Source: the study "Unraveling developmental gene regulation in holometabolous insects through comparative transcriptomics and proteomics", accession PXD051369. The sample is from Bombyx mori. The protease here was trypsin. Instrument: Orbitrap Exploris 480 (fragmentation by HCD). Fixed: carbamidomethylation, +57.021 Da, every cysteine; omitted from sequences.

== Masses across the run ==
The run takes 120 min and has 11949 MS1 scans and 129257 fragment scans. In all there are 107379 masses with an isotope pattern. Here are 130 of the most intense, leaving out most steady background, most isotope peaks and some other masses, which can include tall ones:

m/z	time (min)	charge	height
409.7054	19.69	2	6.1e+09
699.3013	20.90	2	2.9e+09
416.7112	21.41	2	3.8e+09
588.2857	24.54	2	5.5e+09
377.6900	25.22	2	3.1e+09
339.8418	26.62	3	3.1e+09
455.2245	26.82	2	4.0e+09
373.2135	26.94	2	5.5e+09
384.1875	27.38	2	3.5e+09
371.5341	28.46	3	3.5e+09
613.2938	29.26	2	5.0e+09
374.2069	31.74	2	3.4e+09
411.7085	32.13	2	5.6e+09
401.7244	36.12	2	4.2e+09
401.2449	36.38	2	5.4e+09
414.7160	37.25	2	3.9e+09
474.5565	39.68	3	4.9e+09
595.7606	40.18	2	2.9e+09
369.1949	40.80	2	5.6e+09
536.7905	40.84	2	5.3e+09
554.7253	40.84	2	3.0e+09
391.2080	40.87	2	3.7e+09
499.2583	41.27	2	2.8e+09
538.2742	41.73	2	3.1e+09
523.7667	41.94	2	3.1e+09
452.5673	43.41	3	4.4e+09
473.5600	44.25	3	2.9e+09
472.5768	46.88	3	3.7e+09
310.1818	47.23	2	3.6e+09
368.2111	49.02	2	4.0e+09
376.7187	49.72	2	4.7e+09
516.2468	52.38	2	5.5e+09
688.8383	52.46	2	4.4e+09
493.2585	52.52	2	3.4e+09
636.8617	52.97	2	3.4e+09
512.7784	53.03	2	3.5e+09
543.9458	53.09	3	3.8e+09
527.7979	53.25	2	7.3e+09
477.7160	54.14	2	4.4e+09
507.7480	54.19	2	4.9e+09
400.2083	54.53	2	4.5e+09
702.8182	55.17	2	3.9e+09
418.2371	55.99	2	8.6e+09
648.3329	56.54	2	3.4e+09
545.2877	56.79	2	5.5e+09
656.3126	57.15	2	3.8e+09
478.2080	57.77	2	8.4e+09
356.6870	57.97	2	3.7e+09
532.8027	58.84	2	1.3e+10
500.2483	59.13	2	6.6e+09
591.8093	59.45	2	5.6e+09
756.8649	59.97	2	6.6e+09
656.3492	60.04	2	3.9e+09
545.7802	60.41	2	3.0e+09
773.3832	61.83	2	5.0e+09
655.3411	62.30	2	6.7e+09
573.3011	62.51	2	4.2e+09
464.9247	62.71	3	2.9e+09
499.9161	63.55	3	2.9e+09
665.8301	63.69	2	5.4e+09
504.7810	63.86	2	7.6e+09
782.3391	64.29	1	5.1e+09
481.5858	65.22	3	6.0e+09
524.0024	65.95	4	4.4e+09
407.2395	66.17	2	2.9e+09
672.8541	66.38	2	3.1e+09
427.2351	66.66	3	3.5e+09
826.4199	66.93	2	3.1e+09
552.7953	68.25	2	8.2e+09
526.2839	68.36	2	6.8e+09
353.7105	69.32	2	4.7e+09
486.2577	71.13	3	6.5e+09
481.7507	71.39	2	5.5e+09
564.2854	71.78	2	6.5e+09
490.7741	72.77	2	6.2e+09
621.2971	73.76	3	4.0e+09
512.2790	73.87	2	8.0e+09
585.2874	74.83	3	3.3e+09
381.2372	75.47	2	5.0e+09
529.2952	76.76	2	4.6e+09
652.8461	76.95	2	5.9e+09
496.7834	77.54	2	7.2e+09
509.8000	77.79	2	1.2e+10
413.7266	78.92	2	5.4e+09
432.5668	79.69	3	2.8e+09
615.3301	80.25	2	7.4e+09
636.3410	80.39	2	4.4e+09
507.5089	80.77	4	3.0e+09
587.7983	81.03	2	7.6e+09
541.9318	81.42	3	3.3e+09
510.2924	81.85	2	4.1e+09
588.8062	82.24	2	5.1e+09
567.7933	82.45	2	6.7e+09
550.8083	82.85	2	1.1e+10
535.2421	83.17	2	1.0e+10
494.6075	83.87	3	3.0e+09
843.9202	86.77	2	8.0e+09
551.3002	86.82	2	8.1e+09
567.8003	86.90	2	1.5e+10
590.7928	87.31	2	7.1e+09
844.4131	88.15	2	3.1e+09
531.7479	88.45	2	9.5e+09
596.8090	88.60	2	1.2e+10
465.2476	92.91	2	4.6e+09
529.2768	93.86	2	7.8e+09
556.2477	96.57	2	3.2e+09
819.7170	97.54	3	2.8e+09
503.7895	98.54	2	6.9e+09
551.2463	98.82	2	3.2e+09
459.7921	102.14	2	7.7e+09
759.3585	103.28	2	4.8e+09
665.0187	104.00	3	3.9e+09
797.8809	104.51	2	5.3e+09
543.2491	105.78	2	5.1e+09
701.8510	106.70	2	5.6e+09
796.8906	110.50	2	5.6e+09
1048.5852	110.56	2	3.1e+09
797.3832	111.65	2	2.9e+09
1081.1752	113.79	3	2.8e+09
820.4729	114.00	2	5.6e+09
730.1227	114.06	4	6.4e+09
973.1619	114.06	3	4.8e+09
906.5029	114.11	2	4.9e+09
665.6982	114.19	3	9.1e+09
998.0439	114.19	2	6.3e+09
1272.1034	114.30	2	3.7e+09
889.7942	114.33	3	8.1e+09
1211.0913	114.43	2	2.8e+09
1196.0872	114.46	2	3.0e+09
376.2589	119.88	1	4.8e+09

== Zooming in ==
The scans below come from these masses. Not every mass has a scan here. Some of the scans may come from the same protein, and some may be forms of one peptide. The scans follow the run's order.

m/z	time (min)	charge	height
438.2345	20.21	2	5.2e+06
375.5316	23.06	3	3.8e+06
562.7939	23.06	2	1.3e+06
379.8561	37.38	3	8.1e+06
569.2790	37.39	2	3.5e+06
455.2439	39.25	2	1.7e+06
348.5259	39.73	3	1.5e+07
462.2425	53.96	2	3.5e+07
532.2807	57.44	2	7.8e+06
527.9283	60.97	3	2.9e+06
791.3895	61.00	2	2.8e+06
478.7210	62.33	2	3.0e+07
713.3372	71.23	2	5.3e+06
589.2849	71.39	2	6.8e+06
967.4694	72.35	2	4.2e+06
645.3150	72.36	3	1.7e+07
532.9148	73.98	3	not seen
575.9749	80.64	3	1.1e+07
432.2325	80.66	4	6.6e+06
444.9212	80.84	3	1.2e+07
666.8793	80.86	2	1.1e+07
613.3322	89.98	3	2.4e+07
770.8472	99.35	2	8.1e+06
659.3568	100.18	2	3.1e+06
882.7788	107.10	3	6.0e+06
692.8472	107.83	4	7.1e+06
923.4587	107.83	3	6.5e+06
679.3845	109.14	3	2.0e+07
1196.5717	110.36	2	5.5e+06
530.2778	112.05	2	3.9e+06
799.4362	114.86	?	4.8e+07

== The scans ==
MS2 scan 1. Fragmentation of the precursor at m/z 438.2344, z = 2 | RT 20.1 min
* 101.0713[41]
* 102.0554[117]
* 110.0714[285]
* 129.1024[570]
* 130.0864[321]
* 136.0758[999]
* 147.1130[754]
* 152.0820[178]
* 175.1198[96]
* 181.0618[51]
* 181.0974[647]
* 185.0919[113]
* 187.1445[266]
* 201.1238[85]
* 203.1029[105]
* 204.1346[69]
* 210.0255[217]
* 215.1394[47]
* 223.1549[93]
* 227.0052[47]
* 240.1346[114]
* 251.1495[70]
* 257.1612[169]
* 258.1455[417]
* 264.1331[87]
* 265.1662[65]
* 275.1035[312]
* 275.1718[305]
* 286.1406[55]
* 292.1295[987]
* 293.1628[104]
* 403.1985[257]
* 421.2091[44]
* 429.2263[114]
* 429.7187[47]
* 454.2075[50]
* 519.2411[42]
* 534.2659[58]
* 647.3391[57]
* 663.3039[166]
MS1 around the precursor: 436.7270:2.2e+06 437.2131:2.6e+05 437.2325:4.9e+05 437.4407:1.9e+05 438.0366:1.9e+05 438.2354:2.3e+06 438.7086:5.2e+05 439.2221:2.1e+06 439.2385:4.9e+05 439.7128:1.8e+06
Best match: KGEKDNGK
How sure: doubtful, 30%
From: Pseudouridylate synthase RPUSD2 (A0A8R2G9U2), if the peptide is right
Peaks accounted for: imm E 102.0554; y1-H2O 129.1024; y1-NH3 130.0864; y1 147.1130; y2 204.1346; prec-H2O²⁺ 429.2263; prec-NH3²⁺ 429.7187

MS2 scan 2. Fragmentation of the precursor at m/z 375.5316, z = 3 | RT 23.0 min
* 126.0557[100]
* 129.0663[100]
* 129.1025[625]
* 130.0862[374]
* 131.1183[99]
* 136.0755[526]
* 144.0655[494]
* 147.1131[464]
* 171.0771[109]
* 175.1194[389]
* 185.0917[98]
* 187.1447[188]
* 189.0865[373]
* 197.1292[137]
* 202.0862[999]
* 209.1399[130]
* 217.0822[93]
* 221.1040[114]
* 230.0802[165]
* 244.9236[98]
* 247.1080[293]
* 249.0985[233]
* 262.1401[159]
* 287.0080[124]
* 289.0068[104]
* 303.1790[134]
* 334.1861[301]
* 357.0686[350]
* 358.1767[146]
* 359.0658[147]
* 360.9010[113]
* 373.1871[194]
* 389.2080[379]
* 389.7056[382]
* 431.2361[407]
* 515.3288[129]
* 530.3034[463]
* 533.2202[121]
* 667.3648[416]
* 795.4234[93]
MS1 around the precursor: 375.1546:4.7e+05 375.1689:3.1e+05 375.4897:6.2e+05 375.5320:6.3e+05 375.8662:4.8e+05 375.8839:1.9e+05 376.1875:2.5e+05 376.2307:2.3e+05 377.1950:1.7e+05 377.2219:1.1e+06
Best match: DTIQHVQQR
How sure: confident, 99%
From: Glycogen [starch] synthase (A0A8R2R433)
Peaks accounted for: y1 175.1194; a2 189.0865; b2 217.0822; y2 303.1790; y5²⁺ 334.1861; y6-NH3²⁺ 389.7056; y3 431.2361; y4 530.3034; y5 667.3648; y6 795.4234

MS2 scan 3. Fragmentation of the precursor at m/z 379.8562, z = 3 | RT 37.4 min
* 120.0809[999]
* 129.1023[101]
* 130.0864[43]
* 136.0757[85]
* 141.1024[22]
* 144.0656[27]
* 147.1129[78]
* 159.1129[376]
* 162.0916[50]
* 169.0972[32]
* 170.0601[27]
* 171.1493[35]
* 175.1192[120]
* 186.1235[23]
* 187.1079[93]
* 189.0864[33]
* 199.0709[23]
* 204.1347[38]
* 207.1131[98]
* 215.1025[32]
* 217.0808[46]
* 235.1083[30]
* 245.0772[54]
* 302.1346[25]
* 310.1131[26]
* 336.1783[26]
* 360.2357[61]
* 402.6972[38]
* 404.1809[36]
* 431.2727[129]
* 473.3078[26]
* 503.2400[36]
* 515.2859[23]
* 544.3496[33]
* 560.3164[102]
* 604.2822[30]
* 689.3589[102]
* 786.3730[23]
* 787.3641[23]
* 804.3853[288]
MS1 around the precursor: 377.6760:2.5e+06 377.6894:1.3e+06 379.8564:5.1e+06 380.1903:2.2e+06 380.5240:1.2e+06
Best match: FSVDEEAGKR
How sure: confident, 99%
From: Glycogen [starch] synthase (A0A8R2R433)
Peaks accounted for: imm F 120.0809; int. SV-CO 159.1129; int. SV-H2O 169.0972; y1 175.1192; int. GK 186.1235; int. SV 187.1079; a2 207.1131; int. VD 215.1025; int. DE-CO 217.0808; b2 235.1083; int. DE 245.0772; int. SVD 302.1346; y6-H2O²⁺ 336.1783; y3 360.2357; y7²⁺ 402.6972; y4 431.2727; y5 560.3164; y6 689.3589; y7-H2O 786.3730; y7-NH3 787.3641; y7 804.3853

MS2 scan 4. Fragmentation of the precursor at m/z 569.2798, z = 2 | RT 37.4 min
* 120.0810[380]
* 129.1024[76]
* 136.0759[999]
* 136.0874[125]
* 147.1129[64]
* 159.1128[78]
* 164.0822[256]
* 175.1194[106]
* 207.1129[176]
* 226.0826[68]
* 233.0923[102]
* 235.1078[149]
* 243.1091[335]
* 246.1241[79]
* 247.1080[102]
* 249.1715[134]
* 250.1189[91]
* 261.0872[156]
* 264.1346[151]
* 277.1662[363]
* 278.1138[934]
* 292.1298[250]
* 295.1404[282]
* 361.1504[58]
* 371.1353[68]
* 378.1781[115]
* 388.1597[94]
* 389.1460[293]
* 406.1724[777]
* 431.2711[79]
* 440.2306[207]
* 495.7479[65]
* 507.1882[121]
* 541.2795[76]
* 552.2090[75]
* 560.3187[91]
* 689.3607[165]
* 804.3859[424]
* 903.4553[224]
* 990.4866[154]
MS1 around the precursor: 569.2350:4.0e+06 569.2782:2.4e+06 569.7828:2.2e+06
The same neutral mass as scan 3, at another charge and at about the same time. Shared peaks include scan 3's b2, y1, y4, y5, y6 and y7.
Best match: FSVDEEAGKR
How sure: confident, 99%
From: Glycogen [starch] synthase (A0A8R2R433)
Peaks accounted for: imm F 120.0810; y1 175.1194; a2 207.1129; b2 235.1078; y4 431.2711; y9²⁺ 495.7479; y5 560.3187; y6 689.3607; y7 804.3859; y8 903.4553; y9 990.4866

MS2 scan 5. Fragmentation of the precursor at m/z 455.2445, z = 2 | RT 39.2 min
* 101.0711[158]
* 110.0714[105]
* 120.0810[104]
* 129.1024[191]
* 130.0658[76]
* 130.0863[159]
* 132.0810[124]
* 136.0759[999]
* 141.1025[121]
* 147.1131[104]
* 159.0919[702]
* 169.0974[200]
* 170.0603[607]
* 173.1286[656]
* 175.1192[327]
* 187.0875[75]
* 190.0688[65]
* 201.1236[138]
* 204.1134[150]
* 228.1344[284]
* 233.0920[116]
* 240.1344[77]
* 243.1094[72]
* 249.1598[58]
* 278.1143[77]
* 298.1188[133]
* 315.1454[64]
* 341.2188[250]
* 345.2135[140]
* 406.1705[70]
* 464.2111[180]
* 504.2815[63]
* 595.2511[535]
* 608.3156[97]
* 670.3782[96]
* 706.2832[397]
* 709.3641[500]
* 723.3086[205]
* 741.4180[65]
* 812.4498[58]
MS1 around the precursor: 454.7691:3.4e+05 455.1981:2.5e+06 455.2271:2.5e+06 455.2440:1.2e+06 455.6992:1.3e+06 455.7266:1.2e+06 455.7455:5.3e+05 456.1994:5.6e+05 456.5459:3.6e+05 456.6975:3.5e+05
Best match: TVTSQFAR
How sure: fairly confident, 90%
From: Brain tumor protein (A0A8R2R2J8)
Peaks accounted for: imm Q 101.0711; imm F 120.0810; a2 173.1286; y1 175.1192; b2 201.1236; int. TSQF 464.2111; y5 608.3156; y6 709.3641

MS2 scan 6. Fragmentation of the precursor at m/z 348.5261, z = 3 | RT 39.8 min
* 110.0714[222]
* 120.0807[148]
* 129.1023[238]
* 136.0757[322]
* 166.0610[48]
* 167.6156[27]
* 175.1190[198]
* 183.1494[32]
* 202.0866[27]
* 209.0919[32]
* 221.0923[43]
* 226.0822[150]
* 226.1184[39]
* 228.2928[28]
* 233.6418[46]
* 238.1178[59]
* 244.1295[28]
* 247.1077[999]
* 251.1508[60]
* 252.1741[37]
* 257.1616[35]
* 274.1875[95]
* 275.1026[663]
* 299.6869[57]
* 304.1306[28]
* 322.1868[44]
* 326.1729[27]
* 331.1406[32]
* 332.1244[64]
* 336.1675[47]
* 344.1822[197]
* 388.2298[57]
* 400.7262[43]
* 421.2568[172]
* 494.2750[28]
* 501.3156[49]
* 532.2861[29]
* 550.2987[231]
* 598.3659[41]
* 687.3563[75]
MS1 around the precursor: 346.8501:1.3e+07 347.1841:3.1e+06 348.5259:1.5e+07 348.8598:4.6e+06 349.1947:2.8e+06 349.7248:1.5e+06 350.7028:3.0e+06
Best match: DKIHEFVR
How sure: confident, 99%
From: Glycogen [starch] synthase (A0A8R2R433)
Peaks accounted for: imm H 110.0714; imm F 120.0807; y1 175.1190; b2-H2O 226.1184; b2 244.1295; y2-NH3 257.1616; y2 274.1875; y5²⁺ 344.1822; y6²⁺ 400.7262; y3 421.2568; b4 494.2750; y4-H2O 532.2861; y4 550.2987; y5 687.3563

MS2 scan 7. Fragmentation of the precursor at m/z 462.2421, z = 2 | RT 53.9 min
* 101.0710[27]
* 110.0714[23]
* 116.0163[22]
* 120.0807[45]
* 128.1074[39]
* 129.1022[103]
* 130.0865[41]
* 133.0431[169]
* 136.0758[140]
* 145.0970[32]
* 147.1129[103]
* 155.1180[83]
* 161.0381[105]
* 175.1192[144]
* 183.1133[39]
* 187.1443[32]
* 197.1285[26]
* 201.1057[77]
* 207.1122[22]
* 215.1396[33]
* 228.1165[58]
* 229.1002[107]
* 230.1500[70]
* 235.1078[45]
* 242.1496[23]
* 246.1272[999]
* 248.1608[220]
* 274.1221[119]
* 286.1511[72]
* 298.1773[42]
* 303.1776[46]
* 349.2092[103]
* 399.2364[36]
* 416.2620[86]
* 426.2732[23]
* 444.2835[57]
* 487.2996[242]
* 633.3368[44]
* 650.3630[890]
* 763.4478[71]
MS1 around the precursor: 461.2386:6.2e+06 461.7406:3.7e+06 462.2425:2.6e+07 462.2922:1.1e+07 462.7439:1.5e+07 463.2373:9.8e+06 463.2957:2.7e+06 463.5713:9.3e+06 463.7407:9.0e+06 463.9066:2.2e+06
Best match: CIYALQR
How sure: confident, 99%
From: Glycogen [starch] synthase (A0A8R2R433)
Peaks accounted for: imm Q 101.0710; a1 133.0431; imm Y 136.0758; y1 175.1192; int. YA-CO 207.1122; int. YA 235.1078; int. LQ 242.1496; a2 246.1272; b2 274.1221; y2-NH3 286.1511; y2 303.1776; y3-NH3 399.2364; y3 416.2620; y4 487.2996; y5-NH3 633.3368; y5 650.3630; y6 763.4478

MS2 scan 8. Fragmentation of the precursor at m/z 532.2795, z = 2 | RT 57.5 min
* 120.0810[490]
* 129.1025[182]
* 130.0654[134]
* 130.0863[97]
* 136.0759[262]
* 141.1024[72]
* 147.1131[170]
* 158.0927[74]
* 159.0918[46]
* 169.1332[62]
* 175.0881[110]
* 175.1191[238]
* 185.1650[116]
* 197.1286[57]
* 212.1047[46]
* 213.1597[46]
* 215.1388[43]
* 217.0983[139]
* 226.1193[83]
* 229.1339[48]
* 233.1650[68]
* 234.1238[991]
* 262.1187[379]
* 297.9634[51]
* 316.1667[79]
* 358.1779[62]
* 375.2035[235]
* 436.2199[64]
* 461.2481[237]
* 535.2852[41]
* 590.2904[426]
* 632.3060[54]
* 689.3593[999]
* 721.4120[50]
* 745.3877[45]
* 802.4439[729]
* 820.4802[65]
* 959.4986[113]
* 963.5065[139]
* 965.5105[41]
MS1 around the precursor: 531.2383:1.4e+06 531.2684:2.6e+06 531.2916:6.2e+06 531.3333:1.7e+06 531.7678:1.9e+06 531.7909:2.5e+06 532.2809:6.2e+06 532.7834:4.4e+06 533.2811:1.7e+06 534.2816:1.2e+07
Best match: NFIVEANTR
How sure: confident, 99%
From: Brain tumor protein (A0A8R2R2J8)
Peaks accounted for: imm F 120.0810; y1-NH3 158.0927; y1 175.1191; int. IV-CO 185.1650; int. IV 213.1597; a2 234.1238; b2 262.1187; b3-NH3 358.1779; b3 375.2035; y4 461.2481; y5 590.2904; y6 689.3593; y7 802.4439

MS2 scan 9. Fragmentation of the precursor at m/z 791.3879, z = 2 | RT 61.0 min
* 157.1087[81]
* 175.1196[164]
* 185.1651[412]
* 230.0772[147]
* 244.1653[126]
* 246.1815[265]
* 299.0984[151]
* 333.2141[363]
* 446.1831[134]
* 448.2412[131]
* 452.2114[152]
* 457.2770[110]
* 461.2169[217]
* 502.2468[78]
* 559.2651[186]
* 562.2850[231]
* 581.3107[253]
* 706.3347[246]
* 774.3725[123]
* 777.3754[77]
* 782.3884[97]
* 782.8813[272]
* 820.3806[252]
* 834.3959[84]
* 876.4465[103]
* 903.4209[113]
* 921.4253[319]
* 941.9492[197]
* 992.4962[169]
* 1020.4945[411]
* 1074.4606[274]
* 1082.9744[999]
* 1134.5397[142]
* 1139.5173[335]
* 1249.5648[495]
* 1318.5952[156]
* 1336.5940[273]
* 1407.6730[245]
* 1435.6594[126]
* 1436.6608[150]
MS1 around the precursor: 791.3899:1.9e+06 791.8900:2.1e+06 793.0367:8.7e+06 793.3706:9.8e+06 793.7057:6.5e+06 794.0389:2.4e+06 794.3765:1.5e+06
Best match: RCELFNTVNDSVK
How sure: confident, 99%
From: Glycogen [starch] synthase (A0A8R2R433)
Peaks accounted for: int. ND 230.0772; y2 246.1815; y3 333.2141; b3 446.1831; y4 448.2412; b7-H2O²⁺ 452.2114; b7²⁺ 461.2169; b4 559.2651; y5 562.2850; b5 706.3347; prec-H2O²⁺ 782.3884; prec-NH3²⁺ 782.8813; b6 820.3806; y8 876.4465; b7-H2O 903.4209; b7 921.4253; a8 992.4962; b8 1020.4945; b9 1134.5397; b10 1249.5648; b11-H2O 1318.5952; b11 1336.5940; a12 1407.6730; b12 1435.6594; b12 isotope 1436.6608

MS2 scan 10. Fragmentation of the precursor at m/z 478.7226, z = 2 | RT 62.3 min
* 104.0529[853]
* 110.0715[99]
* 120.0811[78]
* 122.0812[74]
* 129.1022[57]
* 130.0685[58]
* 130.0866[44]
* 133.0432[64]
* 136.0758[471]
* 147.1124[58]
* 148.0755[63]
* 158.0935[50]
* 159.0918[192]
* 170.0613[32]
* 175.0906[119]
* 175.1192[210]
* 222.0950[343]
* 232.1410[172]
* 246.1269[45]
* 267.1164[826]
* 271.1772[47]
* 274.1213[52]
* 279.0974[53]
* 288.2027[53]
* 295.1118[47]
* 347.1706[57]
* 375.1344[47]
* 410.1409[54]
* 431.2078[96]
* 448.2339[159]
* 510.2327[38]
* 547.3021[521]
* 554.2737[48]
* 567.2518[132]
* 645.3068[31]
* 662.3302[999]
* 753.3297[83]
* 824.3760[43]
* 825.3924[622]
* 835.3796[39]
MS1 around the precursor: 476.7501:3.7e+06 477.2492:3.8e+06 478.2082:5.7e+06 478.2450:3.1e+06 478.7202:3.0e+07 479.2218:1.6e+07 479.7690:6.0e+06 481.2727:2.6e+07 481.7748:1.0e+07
Best match: MYDVCLR
How sure: confident, 99%
From: Glycogen [starch] synthase (A0A8R2R433)
Peaks accounted for: imm M 104.0529; imm C(cam) 133.0432; imm Y 136.0758; y1-NH3 158.0935; y1 175.1192; int. CL-CO 246.1269; a2 267.1164; y2-NH3 271.1772; int. CL 274.1213; int. YD 279.0974; y2 288.2027; b2 295.1118; int. DVC 375.1344; b3 410.1409; y3-NH3 431.2078; y3 448.2339; y4 547.3021; y5-NH3 645.3068; y5 662.3302; y6 825.3924

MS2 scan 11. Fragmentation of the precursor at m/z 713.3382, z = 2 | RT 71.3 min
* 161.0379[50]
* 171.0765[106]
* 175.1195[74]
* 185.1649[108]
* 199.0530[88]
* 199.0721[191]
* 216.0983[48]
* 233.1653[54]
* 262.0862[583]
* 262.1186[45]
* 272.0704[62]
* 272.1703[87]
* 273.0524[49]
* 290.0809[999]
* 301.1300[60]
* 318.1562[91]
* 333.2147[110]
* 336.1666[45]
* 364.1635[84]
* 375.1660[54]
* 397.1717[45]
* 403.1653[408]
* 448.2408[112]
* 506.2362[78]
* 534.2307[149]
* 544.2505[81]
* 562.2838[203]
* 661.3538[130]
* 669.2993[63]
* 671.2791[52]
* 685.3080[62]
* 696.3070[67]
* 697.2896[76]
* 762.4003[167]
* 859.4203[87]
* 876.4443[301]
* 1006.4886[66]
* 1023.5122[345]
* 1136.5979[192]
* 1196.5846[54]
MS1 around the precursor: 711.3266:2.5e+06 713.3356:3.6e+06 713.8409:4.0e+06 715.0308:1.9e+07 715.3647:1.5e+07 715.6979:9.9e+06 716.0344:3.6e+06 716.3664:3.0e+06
Compared with scan 9, this peptide measures about 156.10 Da lighter. Recurring here: that scan's y3, y4, y5 and y8. Shifted by that mass: scan 9's b3 to 290.0809 (b2 here), b4 to 403.1653 (b3 here).
Best match: CELFNTVNDSVK
How sure: confident, 99%
From: Glycogen [starch] synthase (A0A8R2R433)
Peaks accounted for: int. NT 216.0983; a2 262.0862; int. FN 262.1186; b2-H2O 272.0704; b2 290.0809; y3 333.2147; a3 375.1660; b3 403.1653; y4 448.2408; y5 562.2838; y6 661.3538; y7 762.4003; y8-NH3 859.4203; y8 876.4443; y9-NH3 1006.4886; y9 1023.5122; y10 1136.5979

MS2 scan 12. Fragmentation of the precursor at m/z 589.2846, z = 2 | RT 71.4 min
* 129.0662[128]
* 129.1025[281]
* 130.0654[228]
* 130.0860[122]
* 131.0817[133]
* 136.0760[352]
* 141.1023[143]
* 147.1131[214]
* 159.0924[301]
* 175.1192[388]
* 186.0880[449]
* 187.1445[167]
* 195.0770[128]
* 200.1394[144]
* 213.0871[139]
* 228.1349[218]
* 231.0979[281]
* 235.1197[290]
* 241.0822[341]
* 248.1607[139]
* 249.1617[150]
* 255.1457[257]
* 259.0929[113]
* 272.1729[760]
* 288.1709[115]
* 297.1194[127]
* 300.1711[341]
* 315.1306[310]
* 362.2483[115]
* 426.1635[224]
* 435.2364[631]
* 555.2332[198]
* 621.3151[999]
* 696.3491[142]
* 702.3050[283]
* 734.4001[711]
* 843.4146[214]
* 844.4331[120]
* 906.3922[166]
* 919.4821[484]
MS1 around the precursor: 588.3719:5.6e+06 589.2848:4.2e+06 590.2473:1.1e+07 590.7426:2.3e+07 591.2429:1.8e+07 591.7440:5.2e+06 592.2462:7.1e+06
Best match: EEGQLWYPR
How sure: confident, 99%
From: Brain tumor protein (A0A8R2R2J8)
Peaks accounted for: imm Y 136.0760; imm W 159.0924; y1 175.1192; int. GQ 186.0880; a2 231.0979; b2-H2O 241.0822; y2-NH3 255.1457; b2 259.0929; y2 272.1729; int. EGQ-H2O 297.1194; int. LW 300.1711; int. EGQ 315.1306; b4-H2O 426.1635; y3 435.2364; y4 621.3151; y5 734.4001; y7 919.4821

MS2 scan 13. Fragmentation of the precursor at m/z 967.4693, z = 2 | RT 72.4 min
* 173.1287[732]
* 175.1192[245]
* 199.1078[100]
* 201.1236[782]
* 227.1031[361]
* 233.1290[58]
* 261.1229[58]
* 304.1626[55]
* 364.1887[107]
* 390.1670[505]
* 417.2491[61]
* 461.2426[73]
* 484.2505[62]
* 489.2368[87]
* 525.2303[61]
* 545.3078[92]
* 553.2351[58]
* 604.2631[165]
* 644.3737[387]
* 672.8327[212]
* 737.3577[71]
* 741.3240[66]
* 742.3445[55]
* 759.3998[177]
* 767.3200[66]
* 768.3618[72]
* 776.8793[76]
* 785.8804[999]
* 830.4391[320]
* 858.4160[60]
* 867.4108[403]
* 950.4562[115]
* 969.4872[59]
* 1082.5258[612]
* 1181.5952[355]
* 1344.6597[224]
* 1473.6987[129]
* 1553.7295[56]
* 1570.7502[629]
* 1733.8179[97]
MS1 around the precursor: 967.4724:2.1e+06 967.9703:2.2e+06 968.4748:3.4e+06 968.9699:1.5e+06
Best match: TVYPEYVDHADVQLER
How sure: confident, 99%
From: Glycogen [starch] synthase (A0A8R2R433)
Peaks accounted for: a2 173.1287; y1 175.1192; int. PE-CO 199.1078; b2 201.1236; int. PE 227.1031; int. YP-CO 233.1290; int. YP 261.1229; y2 304.1626; b3 364.1887; int. YPE 390.1670; y3 417.2491; b4 461.2426; y8²⁺ 484.2505; int. VYPE 489.2368; y4 545.3078; int. YPEY 553.2351; int. PEYVD 604.2631; y5 644.3737; y11²⁺ 672.8327; y12²⁺ 737.3577; int. PEYVDH 741.3240; y6 759.3998; y13-H2O²⁺ 776.8793; y13²⁺ 785.8804; y7 830.4391; y14-H2O²⁺ 858.4160; y14²⁺ 867.4108; y9 1082.5258; y10 1181.5952; y11 1344.6597; y12 1473.6987; y13-NH3 1553.7295; y13 1570.7502; y14 1733.8179

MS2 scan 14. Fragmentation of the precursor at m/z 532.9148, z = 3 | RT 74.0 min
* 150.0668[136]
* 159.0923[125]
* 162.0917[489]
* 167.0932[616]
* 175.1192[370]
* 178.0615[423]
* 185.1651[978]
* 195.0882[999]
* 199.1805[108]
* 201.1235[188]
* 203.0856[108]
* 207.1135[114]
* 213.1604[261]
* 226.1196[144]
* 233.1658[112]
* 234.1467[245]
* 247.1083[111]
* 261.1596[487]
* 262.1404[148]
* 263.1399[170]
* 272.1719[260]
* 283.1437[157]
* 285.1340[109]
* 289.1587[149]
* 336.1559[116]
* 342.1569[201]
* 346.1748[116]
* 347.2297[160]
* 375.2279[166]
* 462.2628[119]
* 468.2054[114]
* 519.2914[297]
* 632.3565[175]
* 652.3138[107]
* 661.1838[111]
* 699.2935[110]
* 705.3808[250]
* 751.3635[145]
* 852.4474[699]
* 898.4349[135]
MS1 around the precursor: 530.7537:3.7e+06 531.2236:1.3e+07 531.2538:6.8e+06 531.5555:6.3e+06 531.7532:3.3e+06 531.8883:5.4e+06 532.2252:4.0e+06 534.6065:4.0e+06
Best match: GHFYGHFNFDLDK
How sure: confident, 99%
From: Glycogen [starch] synthase (A0A8R2R433)
Peaks accounted for: a2 167.0932; b2 195.0882; y2 262.1404; b3 342.1569; y3 375.2279; y6 751.3635; y7 898.4349

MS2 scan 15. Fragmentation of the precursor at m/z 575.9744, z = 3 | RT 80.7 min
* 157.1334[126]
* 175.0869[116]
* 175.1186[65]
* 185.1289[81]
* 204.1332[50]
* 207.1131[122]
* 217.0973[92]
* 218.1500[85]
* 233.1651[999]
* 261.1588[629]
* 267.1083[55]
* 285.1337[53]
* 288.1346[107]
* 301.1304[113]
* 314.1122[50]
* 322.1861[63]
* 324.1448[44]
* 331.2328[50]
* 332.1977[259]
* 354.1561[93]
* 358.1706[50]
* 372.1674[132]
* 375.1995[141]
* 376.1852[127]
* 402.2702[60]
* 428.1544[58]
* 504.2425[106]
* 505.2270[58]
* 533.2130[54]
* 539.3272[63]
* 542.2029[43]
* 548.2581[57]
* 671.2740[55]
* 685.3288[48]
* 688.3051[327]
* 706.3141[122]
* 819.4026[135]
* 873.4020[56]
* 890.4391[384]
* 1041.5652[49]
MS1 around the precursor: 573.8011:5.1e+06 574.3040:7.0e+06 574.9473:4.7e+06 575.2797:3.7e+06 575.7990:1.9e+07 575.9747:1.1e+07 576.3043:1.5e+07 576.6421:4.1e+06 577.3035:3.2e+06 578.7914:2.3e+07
Best match: FSALHEFQNLHALAK
How sure: fairly confident, 90%
From: Glycogen [starch] synthase (A0A8R2R433)
Peaks accounted for: a2 207.1131; b2-H2O 217.0973; y2 218.1500; b3-H2O 288.1346; y3 331.2328; y4 402.2702; y5 539.3272; b6 685.3288

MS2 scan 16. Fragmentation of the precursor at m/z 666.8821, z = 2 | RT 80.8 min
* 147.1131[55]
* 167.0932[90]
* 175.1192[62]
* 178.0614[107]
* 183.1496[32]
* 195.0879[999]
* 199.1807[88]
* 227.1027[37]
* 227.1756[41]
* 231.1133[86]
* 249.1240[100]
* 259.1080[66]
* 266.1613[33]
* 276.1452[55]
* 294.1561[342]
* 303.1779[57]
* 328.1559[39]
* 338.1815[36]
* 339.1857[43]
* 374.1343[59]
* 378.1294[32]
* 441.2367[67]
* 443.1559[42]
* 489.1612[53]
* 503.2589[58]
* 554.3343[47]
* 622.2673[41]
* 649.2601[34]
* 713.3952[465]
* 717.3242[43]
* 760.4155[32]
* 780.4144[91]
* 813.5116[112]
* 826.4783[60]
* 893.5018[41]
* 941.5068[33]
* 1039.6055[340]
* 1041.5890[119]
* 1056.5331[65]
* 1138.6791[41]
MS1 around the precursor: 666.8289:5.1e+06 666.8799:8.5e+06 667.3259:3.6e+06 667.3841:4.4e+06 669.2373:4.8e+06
Best match: GHVPEPTELLLK
How sure: fairly confident, 90%
From: Glycogen [starch] synthase (A0A8R2R433)
Peaks accounted for: y1 147.1131; a2 167.0932; b2 195.0879; int. LL-CO 199.1807; int. PE 227.1027; int. LL 227.1756; a3 266.1613; b3-H2O 276.1452; b3 294.1561; int. PTEL 441.2367; y7 813.5116; y9 1039.6055; y10 1138.6791
Probably co-isolated: EFDDLPIAEQR [z=2] - y1 175.1192; y2 303.1779; y4 503.2589; y6 713.3952; y7 826.4783; y8 941.5068; y9 1056.5331

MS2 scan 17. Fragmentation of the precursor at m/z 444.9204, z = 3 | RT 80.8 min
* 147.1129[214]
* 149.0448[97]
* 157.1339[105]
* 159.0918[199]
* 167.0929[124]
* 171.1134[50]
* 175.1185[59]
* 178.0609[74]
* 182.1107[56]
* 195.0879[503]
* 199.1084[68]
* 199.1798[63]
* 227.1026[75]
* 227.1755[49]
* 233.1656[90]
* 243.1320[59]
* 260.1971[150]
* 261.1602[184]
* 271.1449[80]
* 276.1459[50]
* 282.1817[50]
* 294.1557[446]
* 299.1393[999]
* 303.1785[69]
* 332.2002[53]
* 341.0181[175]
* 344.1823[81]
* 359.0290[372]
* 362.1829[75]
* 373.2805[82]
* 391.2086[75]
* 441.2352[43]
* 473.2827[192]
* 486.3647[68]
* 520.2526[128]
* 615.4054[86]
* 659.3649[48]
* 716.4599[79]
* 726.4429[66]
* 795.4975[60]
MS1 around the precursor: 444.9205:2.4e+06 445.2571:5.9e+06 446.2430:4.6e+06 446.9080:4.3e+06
Same neutral mass as scan 16, at another charge and at about the same time. Shared peaks include that scan's b2, b3 and y1.
Best match: GHVPEPTELLLK
How sure: confident, 99%
From: Glycogen [starch] synthase (A0A8R2R433)
Peaks accounted for: y1 147.1129; a2 167.0929; b2 195.0879; y2 260.1971; b3-H2O 276.1459; b3 294.1557; int. TEL 344.1823; y3 373.2805; b4 391.2086; int. PTEL 441.2352; y4 486.3647; b5 520.2526; y5 615.4054; y6 716.4599; y7-H2O 795.4975

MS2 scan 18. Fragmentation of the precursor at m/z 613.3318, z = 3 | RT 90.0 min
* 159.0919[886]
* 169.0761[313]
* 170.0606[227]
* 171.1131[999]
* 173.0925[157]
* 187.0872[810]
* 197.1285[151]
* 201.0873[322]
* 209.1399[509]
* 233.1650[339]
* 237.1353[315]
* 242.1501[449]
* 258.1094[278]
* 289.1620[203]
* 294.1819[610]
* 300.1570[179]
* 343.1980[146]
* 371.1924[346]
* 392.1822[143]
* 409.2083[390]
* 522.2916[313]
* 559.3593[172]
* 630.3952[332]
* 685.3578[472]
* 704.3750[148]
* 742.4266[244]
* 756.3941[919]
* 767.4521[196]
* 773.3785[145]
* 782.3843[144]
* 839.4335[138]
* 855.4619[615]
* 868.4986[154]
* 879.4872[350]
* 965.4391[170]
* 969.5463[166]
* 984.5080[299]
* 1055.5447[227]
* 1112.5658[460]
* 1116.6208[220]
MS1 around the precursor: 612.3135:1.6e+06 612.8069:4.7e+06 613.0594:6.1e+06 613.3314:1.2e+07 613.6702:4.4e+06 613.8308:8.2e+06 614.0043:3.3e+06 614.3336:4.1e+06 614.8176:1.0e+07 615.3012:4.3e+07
Best match: HVDVATVFTTHATLLGR
How sure: fairly confident, 90%
From: Glycogen [starch] synthase (A0A8R2R433)
Peaks accounted for: a2 209.1399; b2 237.1353; y5 559.3593; y6 630.3952; b7-H2O 704.3750; y7 767.4521; y8 868.4986; y9 969.5463; y10 1116.6208

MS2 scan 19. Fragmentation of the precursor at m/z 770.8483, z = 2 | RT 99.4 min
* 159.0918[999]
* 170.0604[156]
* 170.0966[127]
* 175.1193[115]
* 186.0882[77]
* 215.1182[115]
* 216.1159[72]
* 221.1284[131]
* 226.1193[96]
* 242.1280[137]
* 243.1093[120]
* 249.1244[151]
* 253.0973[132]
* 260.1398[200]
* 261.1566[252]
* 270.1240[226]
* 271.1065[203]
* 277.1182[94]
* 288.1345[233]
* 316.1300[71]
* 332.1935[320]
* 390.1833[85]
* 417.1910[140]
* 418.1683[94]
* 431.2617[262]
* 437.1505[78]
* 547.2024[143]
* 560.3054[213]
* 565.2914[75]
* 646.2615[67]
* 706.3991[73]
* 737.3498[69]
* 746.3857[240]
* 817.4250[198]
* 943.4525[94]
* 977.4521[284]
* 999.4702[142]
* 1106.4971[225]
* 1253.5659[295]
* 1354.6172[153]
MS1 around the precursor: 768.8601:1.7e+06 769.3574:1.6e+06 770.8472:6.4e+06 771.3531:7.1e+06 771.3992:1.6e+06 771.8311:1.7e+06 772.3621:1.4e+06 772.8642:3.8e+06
Best match: WTFECAWEVANK
How sure: confident, 99%
From: Glycogen [starch] synthase (A0A8R2R433)
Peaks accounted for: imm W 159.0918; int. AN 186.0882; int. TF-CO 221.1284; int. TF 249.1244; a2 260.1398; y2 261.1566; b2-H2O 270.1240; int. FE 277.1182; b2 288.1345; int. WE 316.1300; y3 332.1935; b3-H2O 417.1910; y4 431.2617; int. FEC 437.1505; int. ECAW 547.2024; y5 560.3054; y6 746.3857; y7 817.4250; y8 977.4521; y9 1106.4971; y10 1253.5659; y11 1354.6172

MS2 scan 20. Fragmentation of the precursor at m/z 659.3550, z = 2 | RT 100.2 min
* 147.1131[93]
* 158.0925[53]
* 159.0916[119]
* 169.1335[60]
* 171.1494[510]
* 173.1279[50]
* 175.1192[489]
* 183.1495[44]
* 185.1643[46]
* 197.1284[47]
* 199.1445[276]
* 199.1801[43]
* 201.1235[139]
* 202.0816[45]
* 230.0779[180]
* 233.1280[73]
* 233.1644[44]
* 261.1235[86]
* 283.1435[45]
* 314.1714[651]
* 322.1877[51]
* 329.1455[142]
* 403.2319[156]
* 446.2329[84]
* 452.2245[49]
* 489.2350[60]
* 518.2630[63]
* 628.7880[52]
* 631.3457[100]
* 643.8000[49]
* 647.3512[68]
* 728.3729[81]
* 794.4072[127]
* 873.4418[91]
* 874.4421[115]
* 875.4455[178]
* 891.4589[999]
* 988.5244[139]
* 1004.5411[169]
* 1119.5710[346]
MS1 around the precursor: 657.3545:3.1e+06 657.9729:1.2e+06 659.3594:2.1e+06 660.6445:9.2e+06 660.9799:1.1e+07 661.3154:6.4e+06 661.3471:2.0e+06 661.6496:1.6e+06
Best match: VVDLPYIDIDR
How sure: confident, 99%
From: Hemolymph protein 14 (HP14, I3WAD0)
Peaks accounted for: y1-NH3 158.0925; a2 171.1494; y1 175.1192; b2 199.1445; int. PY-CO 233.1280; int. PY 261.1235; b3 314.1714; y3 403.2319; y7²⁺ 446.2329; int. DLPY 489.2350; y4 518.2630; y5 631.3457; y6 794.4072; y7-H2O 873.4418; y7 891.4589; y8 1004.5411; y9 1119.5710

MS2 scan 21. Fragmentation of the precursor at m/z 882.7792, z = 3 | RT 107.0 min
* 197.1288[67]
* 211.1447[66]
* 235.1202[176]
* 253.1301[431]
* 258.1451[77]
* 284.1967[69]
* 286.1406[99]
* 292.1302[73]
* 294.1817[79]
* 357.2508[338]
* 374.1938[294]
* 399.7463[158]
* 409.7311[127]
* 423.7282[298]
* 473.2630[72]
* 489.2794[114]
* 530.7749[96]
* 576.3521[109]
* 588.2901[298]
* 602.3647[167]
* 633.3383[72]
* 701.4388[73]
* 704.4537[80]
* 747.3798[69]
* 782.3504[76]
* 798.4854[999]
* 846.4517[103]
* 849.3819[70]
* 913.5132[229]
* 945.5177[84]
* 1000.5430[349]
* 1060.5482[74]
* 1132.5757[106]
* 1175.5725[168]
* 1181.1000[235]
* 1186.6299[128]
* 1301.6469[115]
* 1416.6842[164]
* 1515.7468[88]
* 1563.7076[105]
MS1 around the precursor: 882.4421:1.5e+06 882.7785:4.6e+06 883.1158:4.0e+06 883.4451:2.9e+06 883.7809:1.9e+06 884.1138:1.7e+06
Best match: DGLPPVTTHNVVDDWSDPVLNSIR
How sure: confident, 99%
From: Glycogen [starch] synthase (A0A8R2R433)
Peaks accounted for: int. PV 197.1288; int. LP 211.1447; a3 258.1451; b3 286.1406; int. PPV 294.1817; y7²⁺ 399.7463; y4 489.2794; y5 602.3647; int. PPVTTH 633.3383; y6 701.4388; y7 798.4854; y8 913.5132; y9 1000.5430; y20²⁺ 1132.5757; y21²⁺ 1181.1000; y10 1186.6299; y11 1301.6469; y12 1416.6842; y13 1515.7468

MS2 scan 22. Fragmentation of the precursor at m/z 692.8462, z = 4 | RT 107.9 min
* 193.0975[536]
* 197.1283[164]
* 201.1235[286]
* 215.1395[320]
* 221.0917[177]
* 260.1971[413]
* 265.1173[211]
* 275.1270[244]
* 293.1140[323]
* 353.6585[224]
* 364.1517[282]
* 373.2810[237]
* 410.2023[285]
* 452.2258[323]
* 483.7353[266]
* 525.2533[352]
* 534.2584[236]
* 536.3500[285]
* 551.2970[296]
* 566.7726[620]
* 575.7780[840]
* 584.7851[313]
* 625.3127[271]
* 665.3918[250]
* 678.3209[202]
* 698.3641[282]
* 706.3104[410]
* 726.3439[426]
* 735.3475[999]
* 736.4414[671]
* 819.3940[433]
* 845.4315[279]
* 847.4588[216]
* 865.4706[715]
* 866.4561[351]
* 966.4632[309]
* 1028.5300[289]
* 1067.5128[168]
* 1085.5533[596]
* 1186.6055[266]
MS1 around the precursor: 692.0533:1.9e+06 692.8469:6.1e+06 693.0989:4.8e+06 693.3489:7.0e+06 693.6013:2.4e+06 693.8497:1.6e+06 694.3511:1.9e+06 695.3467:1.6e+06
Best match: AASHMAHIFTTVSDITGYEAEYLLK
How sure: confident, 99%
From: Glycogen [starch] synthase (A0A8R2R433)
Peaks accounted for: int. GY-CO 193.0975; int. IT-H2O 197.1283; int. TV 201.1235; int. IT 215.1395; int. GY 221.0917; y2 260.1971; int. YE-CO 265.1173; int. YE 293.1140; b7²⁺ 353.6585; int. YEA 364.1517; y3 373.2810; b8²⁺ 410.2023; b13³⁺ 452.2258; b9²⁺ 483.7353; b10-H2O²⁺ 525.2533; b10²⁺ 534.2584; y4 536.3500; b11-H2O²⁺ 575.7780; b11²⁺ 584.7851; b12-H2O²⁺ 625.3127; y5 665.3918; b19³⁺ 678.3209; b7 706.3104; b14-H2O²⁺ 726.3439; b14²⁺ 735.3475; b8 819.3940; y7-H2O 847.4588; y7 865.4706; b9 966.4632; y8 1028.5300; b10 1067.5128; y9 1085.5533; y10 1186.6055

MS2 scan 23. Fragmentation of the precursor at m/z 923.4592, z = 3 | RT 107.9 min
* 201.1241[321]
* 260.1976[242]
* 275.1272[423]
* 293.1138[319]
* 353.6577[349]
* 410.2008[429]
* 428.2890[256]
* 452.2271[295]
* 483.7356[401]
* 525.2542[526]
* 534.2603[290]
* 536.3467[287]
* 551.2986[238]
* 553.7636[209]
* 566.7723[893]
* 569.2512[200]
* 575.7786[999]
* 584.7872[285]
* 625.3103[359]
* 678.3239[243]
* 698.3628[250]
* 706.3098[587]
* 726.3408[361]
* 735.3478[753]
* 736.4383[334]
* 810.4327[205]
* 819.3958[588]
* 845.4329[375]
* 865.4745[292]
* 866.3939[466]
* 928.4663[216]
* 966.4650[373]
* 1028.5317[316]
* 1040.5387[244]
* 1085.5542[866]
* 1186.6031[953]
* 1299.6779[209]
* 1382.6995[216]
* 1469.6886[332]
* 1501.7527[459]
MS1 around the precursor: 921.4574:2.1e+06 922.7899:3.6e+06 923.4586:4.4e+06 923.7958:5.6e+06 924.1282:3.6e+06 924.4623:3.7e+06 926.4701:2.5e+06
The same neutral mass as scan 22, at another charge and at about the same time. Shared peaks include that scan's b11²⁺, b14²⁺, y2, y4, y7, y8, y9 and y10.
Best match: AASHMAHIFTTVSDITGYEAEYLLK
How sure: confident, 99%
From: Glycogen [starch] synthase (A0A8R2R433)
Peaks accounted for: int. TV 201.1241; y2 260.1976; int. YE 293.1138; b7²⁺ 353.6577; b8²⁺ 410.2008; b9²⁺ 483.7356; b10-H2O²⁺ 525.2542; b10²⁺ 534.2603; y4 536.3467; b6 569.2512; b11-H2O²⁺ 575.7786; b11²⁺ 584.7872; b12-H2O²⁺ 625.3103; b7 706.3098; b14-H2O²⁺ 726.3408; b14²⁺ 735.3478; b8 819.3958; y7 865.4745; b9 966.4650; y8 1028.5317; y9 1085.5542; y10 1186.6031; y11 1299.6779; b14 1469.6886; y13 1501.7527
Probably co-isolated: HHWYLEPSMYESDVM(+15.99)FFVYNR [z=3] - b2 275.1272; y3 452.2271; y4 551.2986; y5 698.3628; y6 845.4329; b6 866.3939

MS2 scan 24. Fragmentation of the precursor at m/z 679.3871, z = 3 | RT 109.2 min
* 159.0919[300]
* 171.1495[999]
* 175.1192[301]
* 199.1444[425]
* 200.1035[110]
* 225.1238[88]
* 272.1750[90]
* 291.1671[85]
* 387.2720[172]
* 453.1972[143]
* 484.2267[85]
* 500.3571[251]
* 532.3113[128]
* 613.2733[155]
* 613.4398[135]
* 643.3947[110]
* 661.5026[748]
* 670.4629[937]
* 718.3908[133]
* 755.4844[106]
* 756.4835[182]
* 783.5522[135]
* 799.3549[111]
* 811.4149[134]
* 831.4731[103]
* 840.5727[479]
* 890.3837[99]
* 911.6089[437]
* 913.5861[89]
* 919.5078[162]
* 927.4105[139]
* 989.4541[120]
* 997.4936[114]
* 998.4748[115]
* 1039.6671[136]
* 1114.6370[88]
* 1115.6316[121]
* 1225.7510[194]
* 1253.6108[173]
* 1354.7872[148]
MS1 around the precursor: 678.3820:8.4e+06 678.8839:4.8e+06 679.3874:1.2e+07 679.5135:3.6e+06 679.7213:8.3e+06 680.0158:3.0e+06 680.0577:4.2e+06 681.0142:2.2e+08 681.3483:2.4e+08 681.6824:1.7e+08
Best match: VVAQFHEWQAGIGLIVLR
How sure: confident, 99%
From: Glycogen [starch] synthase (A0A8R2R433)
Peaks accounted for: imm W 159.0919; a2 171.1495; y1 175.1192; b2 199.1444; int. AQ 200.1035; y3 387.2720; y4 500.3571; y5 613.4398; y6 670.4629; y7 783.5522; b7 811.4149; y8 840.5727; y9 911.6089; y16²⁺ 919.5078; b8 997.4936; y10 1039.6671; y11 1225.7510; b11 1253.6108; y12 1354.7872
Probably co-isolated: M(+15.99)NCMEYAYQLWLQGSK [z=3] - y3 291.1671; y5 532.3113; y6 718.3908; y7 831.4731

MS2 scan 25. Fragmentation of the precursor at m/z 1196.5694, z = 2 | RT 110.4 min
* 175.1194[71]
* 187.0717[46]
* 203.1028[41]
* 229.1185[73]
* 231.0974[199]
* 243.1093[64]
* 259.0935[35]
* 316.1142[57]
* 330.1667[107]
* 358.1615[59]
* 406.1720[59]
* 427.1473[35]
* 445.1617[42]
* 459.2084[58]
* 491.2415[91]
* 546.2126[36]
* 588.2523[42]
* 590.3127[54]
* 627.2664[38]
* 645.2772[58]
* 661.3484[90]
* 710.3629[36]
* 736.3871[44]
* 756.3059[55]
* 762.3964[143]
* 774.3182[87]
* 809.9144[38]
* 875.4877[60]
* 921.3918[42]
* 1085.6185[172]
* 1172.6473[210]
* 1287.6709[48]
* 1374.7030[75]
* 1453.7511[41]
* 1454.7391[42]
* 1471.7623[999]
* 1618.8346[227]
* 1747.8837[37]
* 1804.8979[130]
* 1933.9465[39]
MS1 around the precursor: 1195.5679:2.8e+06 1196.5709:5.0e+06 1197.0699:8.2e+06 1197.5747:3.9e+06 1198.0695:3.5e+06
Best match: TEVEEGEFPSDSPLLTAVNAMR
How sure: confident, 99%
From: Glycogen [starch] synthase (A0A8R2R433)
Peaks accounted for: y1 175.1194; int. EG 187.0717; a2 203.1028; int. EV 229.1185; b2 231.0974; int. EE 259.0935; int. EEG 316.1142; b3 330.1667; int. EVE 358.1615; int. EEGE 445.1617; b4 459.2084; y4 491.2415; b5 588.2523; y5 590.3127; b6-H2O 627.2664; b6 645.2772; y6 661.3484; y14²⁺ 736.3871; b7-H2O 756.3059; y7 762.3964; b7 774.3182; y15²⁺ 809.9144; y8 875.4877; b8 921.3918; y10 1085.6185; y11 1172.6473; y12 1287.6709; y13 1374.7030; y14-H2O 1453.7511; y14-NH3 1454.7391; y14 1471.7623; y15 1618.8346; y16 1747.8837; y17 1804.8979; y18 1933.9465

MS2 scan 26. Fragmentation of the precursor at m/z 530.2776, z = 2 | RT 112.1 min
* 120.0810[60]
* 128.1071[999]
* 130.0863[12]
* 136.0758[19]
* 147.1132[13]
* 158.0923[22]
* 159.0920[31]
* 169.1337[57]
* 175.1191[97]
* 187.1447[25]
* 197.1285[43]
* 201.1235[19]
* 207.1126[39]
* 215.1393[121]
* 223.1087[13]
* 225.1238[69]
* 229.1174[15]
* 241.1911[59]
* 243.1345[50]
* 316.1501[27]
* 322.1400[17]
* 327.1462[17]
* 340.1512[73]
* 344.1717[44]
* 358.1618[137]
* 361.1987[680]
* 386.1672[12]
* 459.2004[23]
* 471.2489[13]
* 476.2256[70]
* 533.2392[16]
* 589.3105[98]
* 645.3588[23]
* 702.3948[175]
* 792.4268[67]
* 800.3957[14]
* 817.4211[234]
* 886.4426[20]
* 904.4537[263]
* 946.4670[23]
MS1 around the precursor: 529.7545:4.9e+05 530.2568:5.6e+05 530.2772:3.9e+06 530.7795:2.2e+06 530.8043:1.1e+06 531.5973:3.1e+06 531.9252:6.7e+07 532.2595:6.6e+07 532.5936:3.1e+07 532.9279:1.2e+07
Best match: (+42.01)-LSDLLDWR
How sure: fairly confident, 85%
From: Glycogen [starch] synthase (A0A8R2R433)
Peaks accounted for: a1 128.1071; y1-NH3 158.0923; imm W 159.0920; y1 175.1191; int. DL-CO 201.1235; a2 215.1393; b2-H2O 225.1238; int. DL 229.1174; b2 243.1345; int. SDL 316.1501; b3-H2O 340.1512; y2-NH3 344.1717; b3 358.1618; y2 361.1987; y3-NH3 459.2004; b4 471.2489; y3 476.2256; y4 589.3105; y5 702.3948; y6-NH3 800.3957; y6 817.4211; y7-H2O 886.4426; y7 904.4537

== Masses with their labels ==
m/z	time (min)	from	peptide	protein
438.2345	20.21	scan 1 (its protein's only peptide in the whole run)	KGEKDNGK (only a guess)	Pseudouridylate synthase RPUSD2 (A0A8R2G9U2), if the peptide is right (rests on one peptide)
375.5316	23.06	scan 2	DTIQHVQQR	Glycogen [starch] synthase (A0A8R2R433)
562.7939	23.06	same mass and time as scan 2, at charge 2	DTIQHVQQR	Glycogen [starch] synthase (A0A8R2R433)
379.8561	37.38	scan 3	FSVDEEAGKR	Glycogen [starch] synthase (A0A8R2R433)
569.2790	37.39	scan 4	FSVDEEAGKR	Glycogen [starch] synthase (A0A8R2R433)
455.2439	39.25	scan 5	TVTSQFAR	Brain tumor protein (A0A8R2R2J8)
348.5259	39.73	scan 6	DKIHEFVR	Glycogen [starch] synthase (A0A8R2R433)
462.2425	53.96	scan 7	CIYALQR	Glycogen [starch] synthase (A0A8R2R433)
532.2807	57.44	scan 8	NFIVEANTR	Brain tumor protein (A0A8R2R2J8)
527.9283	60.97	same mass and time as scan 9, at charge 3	RCELFNTVNDSVK	Glycogen [starch] synthase (A0A8R2R433)
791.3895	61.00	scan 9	RCELFNTVNDSVK	Glycogen [starch] synthase (A0A8R2R433)
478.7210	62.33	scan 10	MYDVCLR	Glycogen [starch] synthase (A0A8R2R433)
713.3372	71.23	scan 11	CELFNTVNDSVK	Glycogen [starch] synthase (A0A8R2R433)
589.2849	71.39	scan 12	EEGQLWYPR	Brain tumor protein (A0A8R2R2J8)
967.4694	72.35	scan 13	TVYPEYVDHADVQLER	Glycogen [starch] synthase (A0A8R2R433)
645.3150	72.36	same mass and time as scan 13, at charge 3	TVYPEYVDHADVQLER	Glycogen [starch] synthase (A0A8R2R433)
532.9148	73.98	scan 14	GHFYGHFNFDLDK	Glycogen [starch] synthase (A0A8R2R433)
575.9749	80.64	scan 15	FSALHEFQNLHALAK	Glycogen [starch] synthase (A0A8R2R433)
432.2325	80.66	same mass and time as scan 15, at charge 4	FSALHEFQNLHALAK	Glycogen [starch] synthase (A0A8R2R433)
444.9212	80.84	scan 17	GHVPEPTELLLK	Glycogen [starch] synthase (A0A8R2R433)
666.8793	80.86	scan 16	GHVPEPTELLLK	Glycogen [starch] synthase (A0A8R2R433)
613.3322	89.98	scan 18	HVDVATVFTTHATLLGR	Glycogen [starch] synthase (A0A8R2R433)
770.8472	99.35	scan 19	WTFECAWEVANK	Glycogen [starch] synthase (A0A8R2R433)
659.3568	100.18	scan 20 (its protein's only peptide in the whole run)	VVDLPYIDIDR	HP14 (rests on one peptide)
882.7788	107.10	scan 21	DGLPPVTTHNVVDDWSDPVLNSIR	Glycogen [starch] synthase (A0A8R2R433)
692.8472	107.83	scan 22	AASHMAHIFTTVSDITGYEAEYLLK	Glycogen [starch] synthase (A0A8R2R433)
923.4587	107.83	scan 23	AASHMAHIFTTVSDITGYEAEYLLK	Glycogen [starch] synthase (A0A8R2R433)
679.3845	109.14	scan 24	VVAQFHEWQAGIGLIVLR	Glycogen [starch] synthase (A0A8R2R433)
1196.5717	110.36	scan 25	TEVEEGEFPSDSPLLTAVNAMR	Glycogen [starch] synthase (A0A8R2R433)
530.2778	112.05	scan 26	(+42.01)-LSDLLDWR	Glycogen [starch] synthase (A0A8R2R433)
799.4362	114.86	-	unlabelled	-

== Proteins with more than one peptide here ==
- Scans 2, 3, 4, 6, 7, 9, 10, 11, 13, 14, 15, 16, 17, 18, 19, 21, 22, 23, 24, 25 and 26: 18 peptides of Glycogen [starch] synthase (A0A8R2R433). These scans cover residues 35-46, 82-103, 187-204, 207-223, 239-248, 259-283, 299-334, 403-411, 416-434, 443-486, 604-611 and 627-642 of its 732 residues.
- Scans 5, 8 and 12: 3 peptides of Brain tumor protein (A0A8R2R2J8). These scans cover residues 227-235, 336-343 and 656-664 of its 869 residues.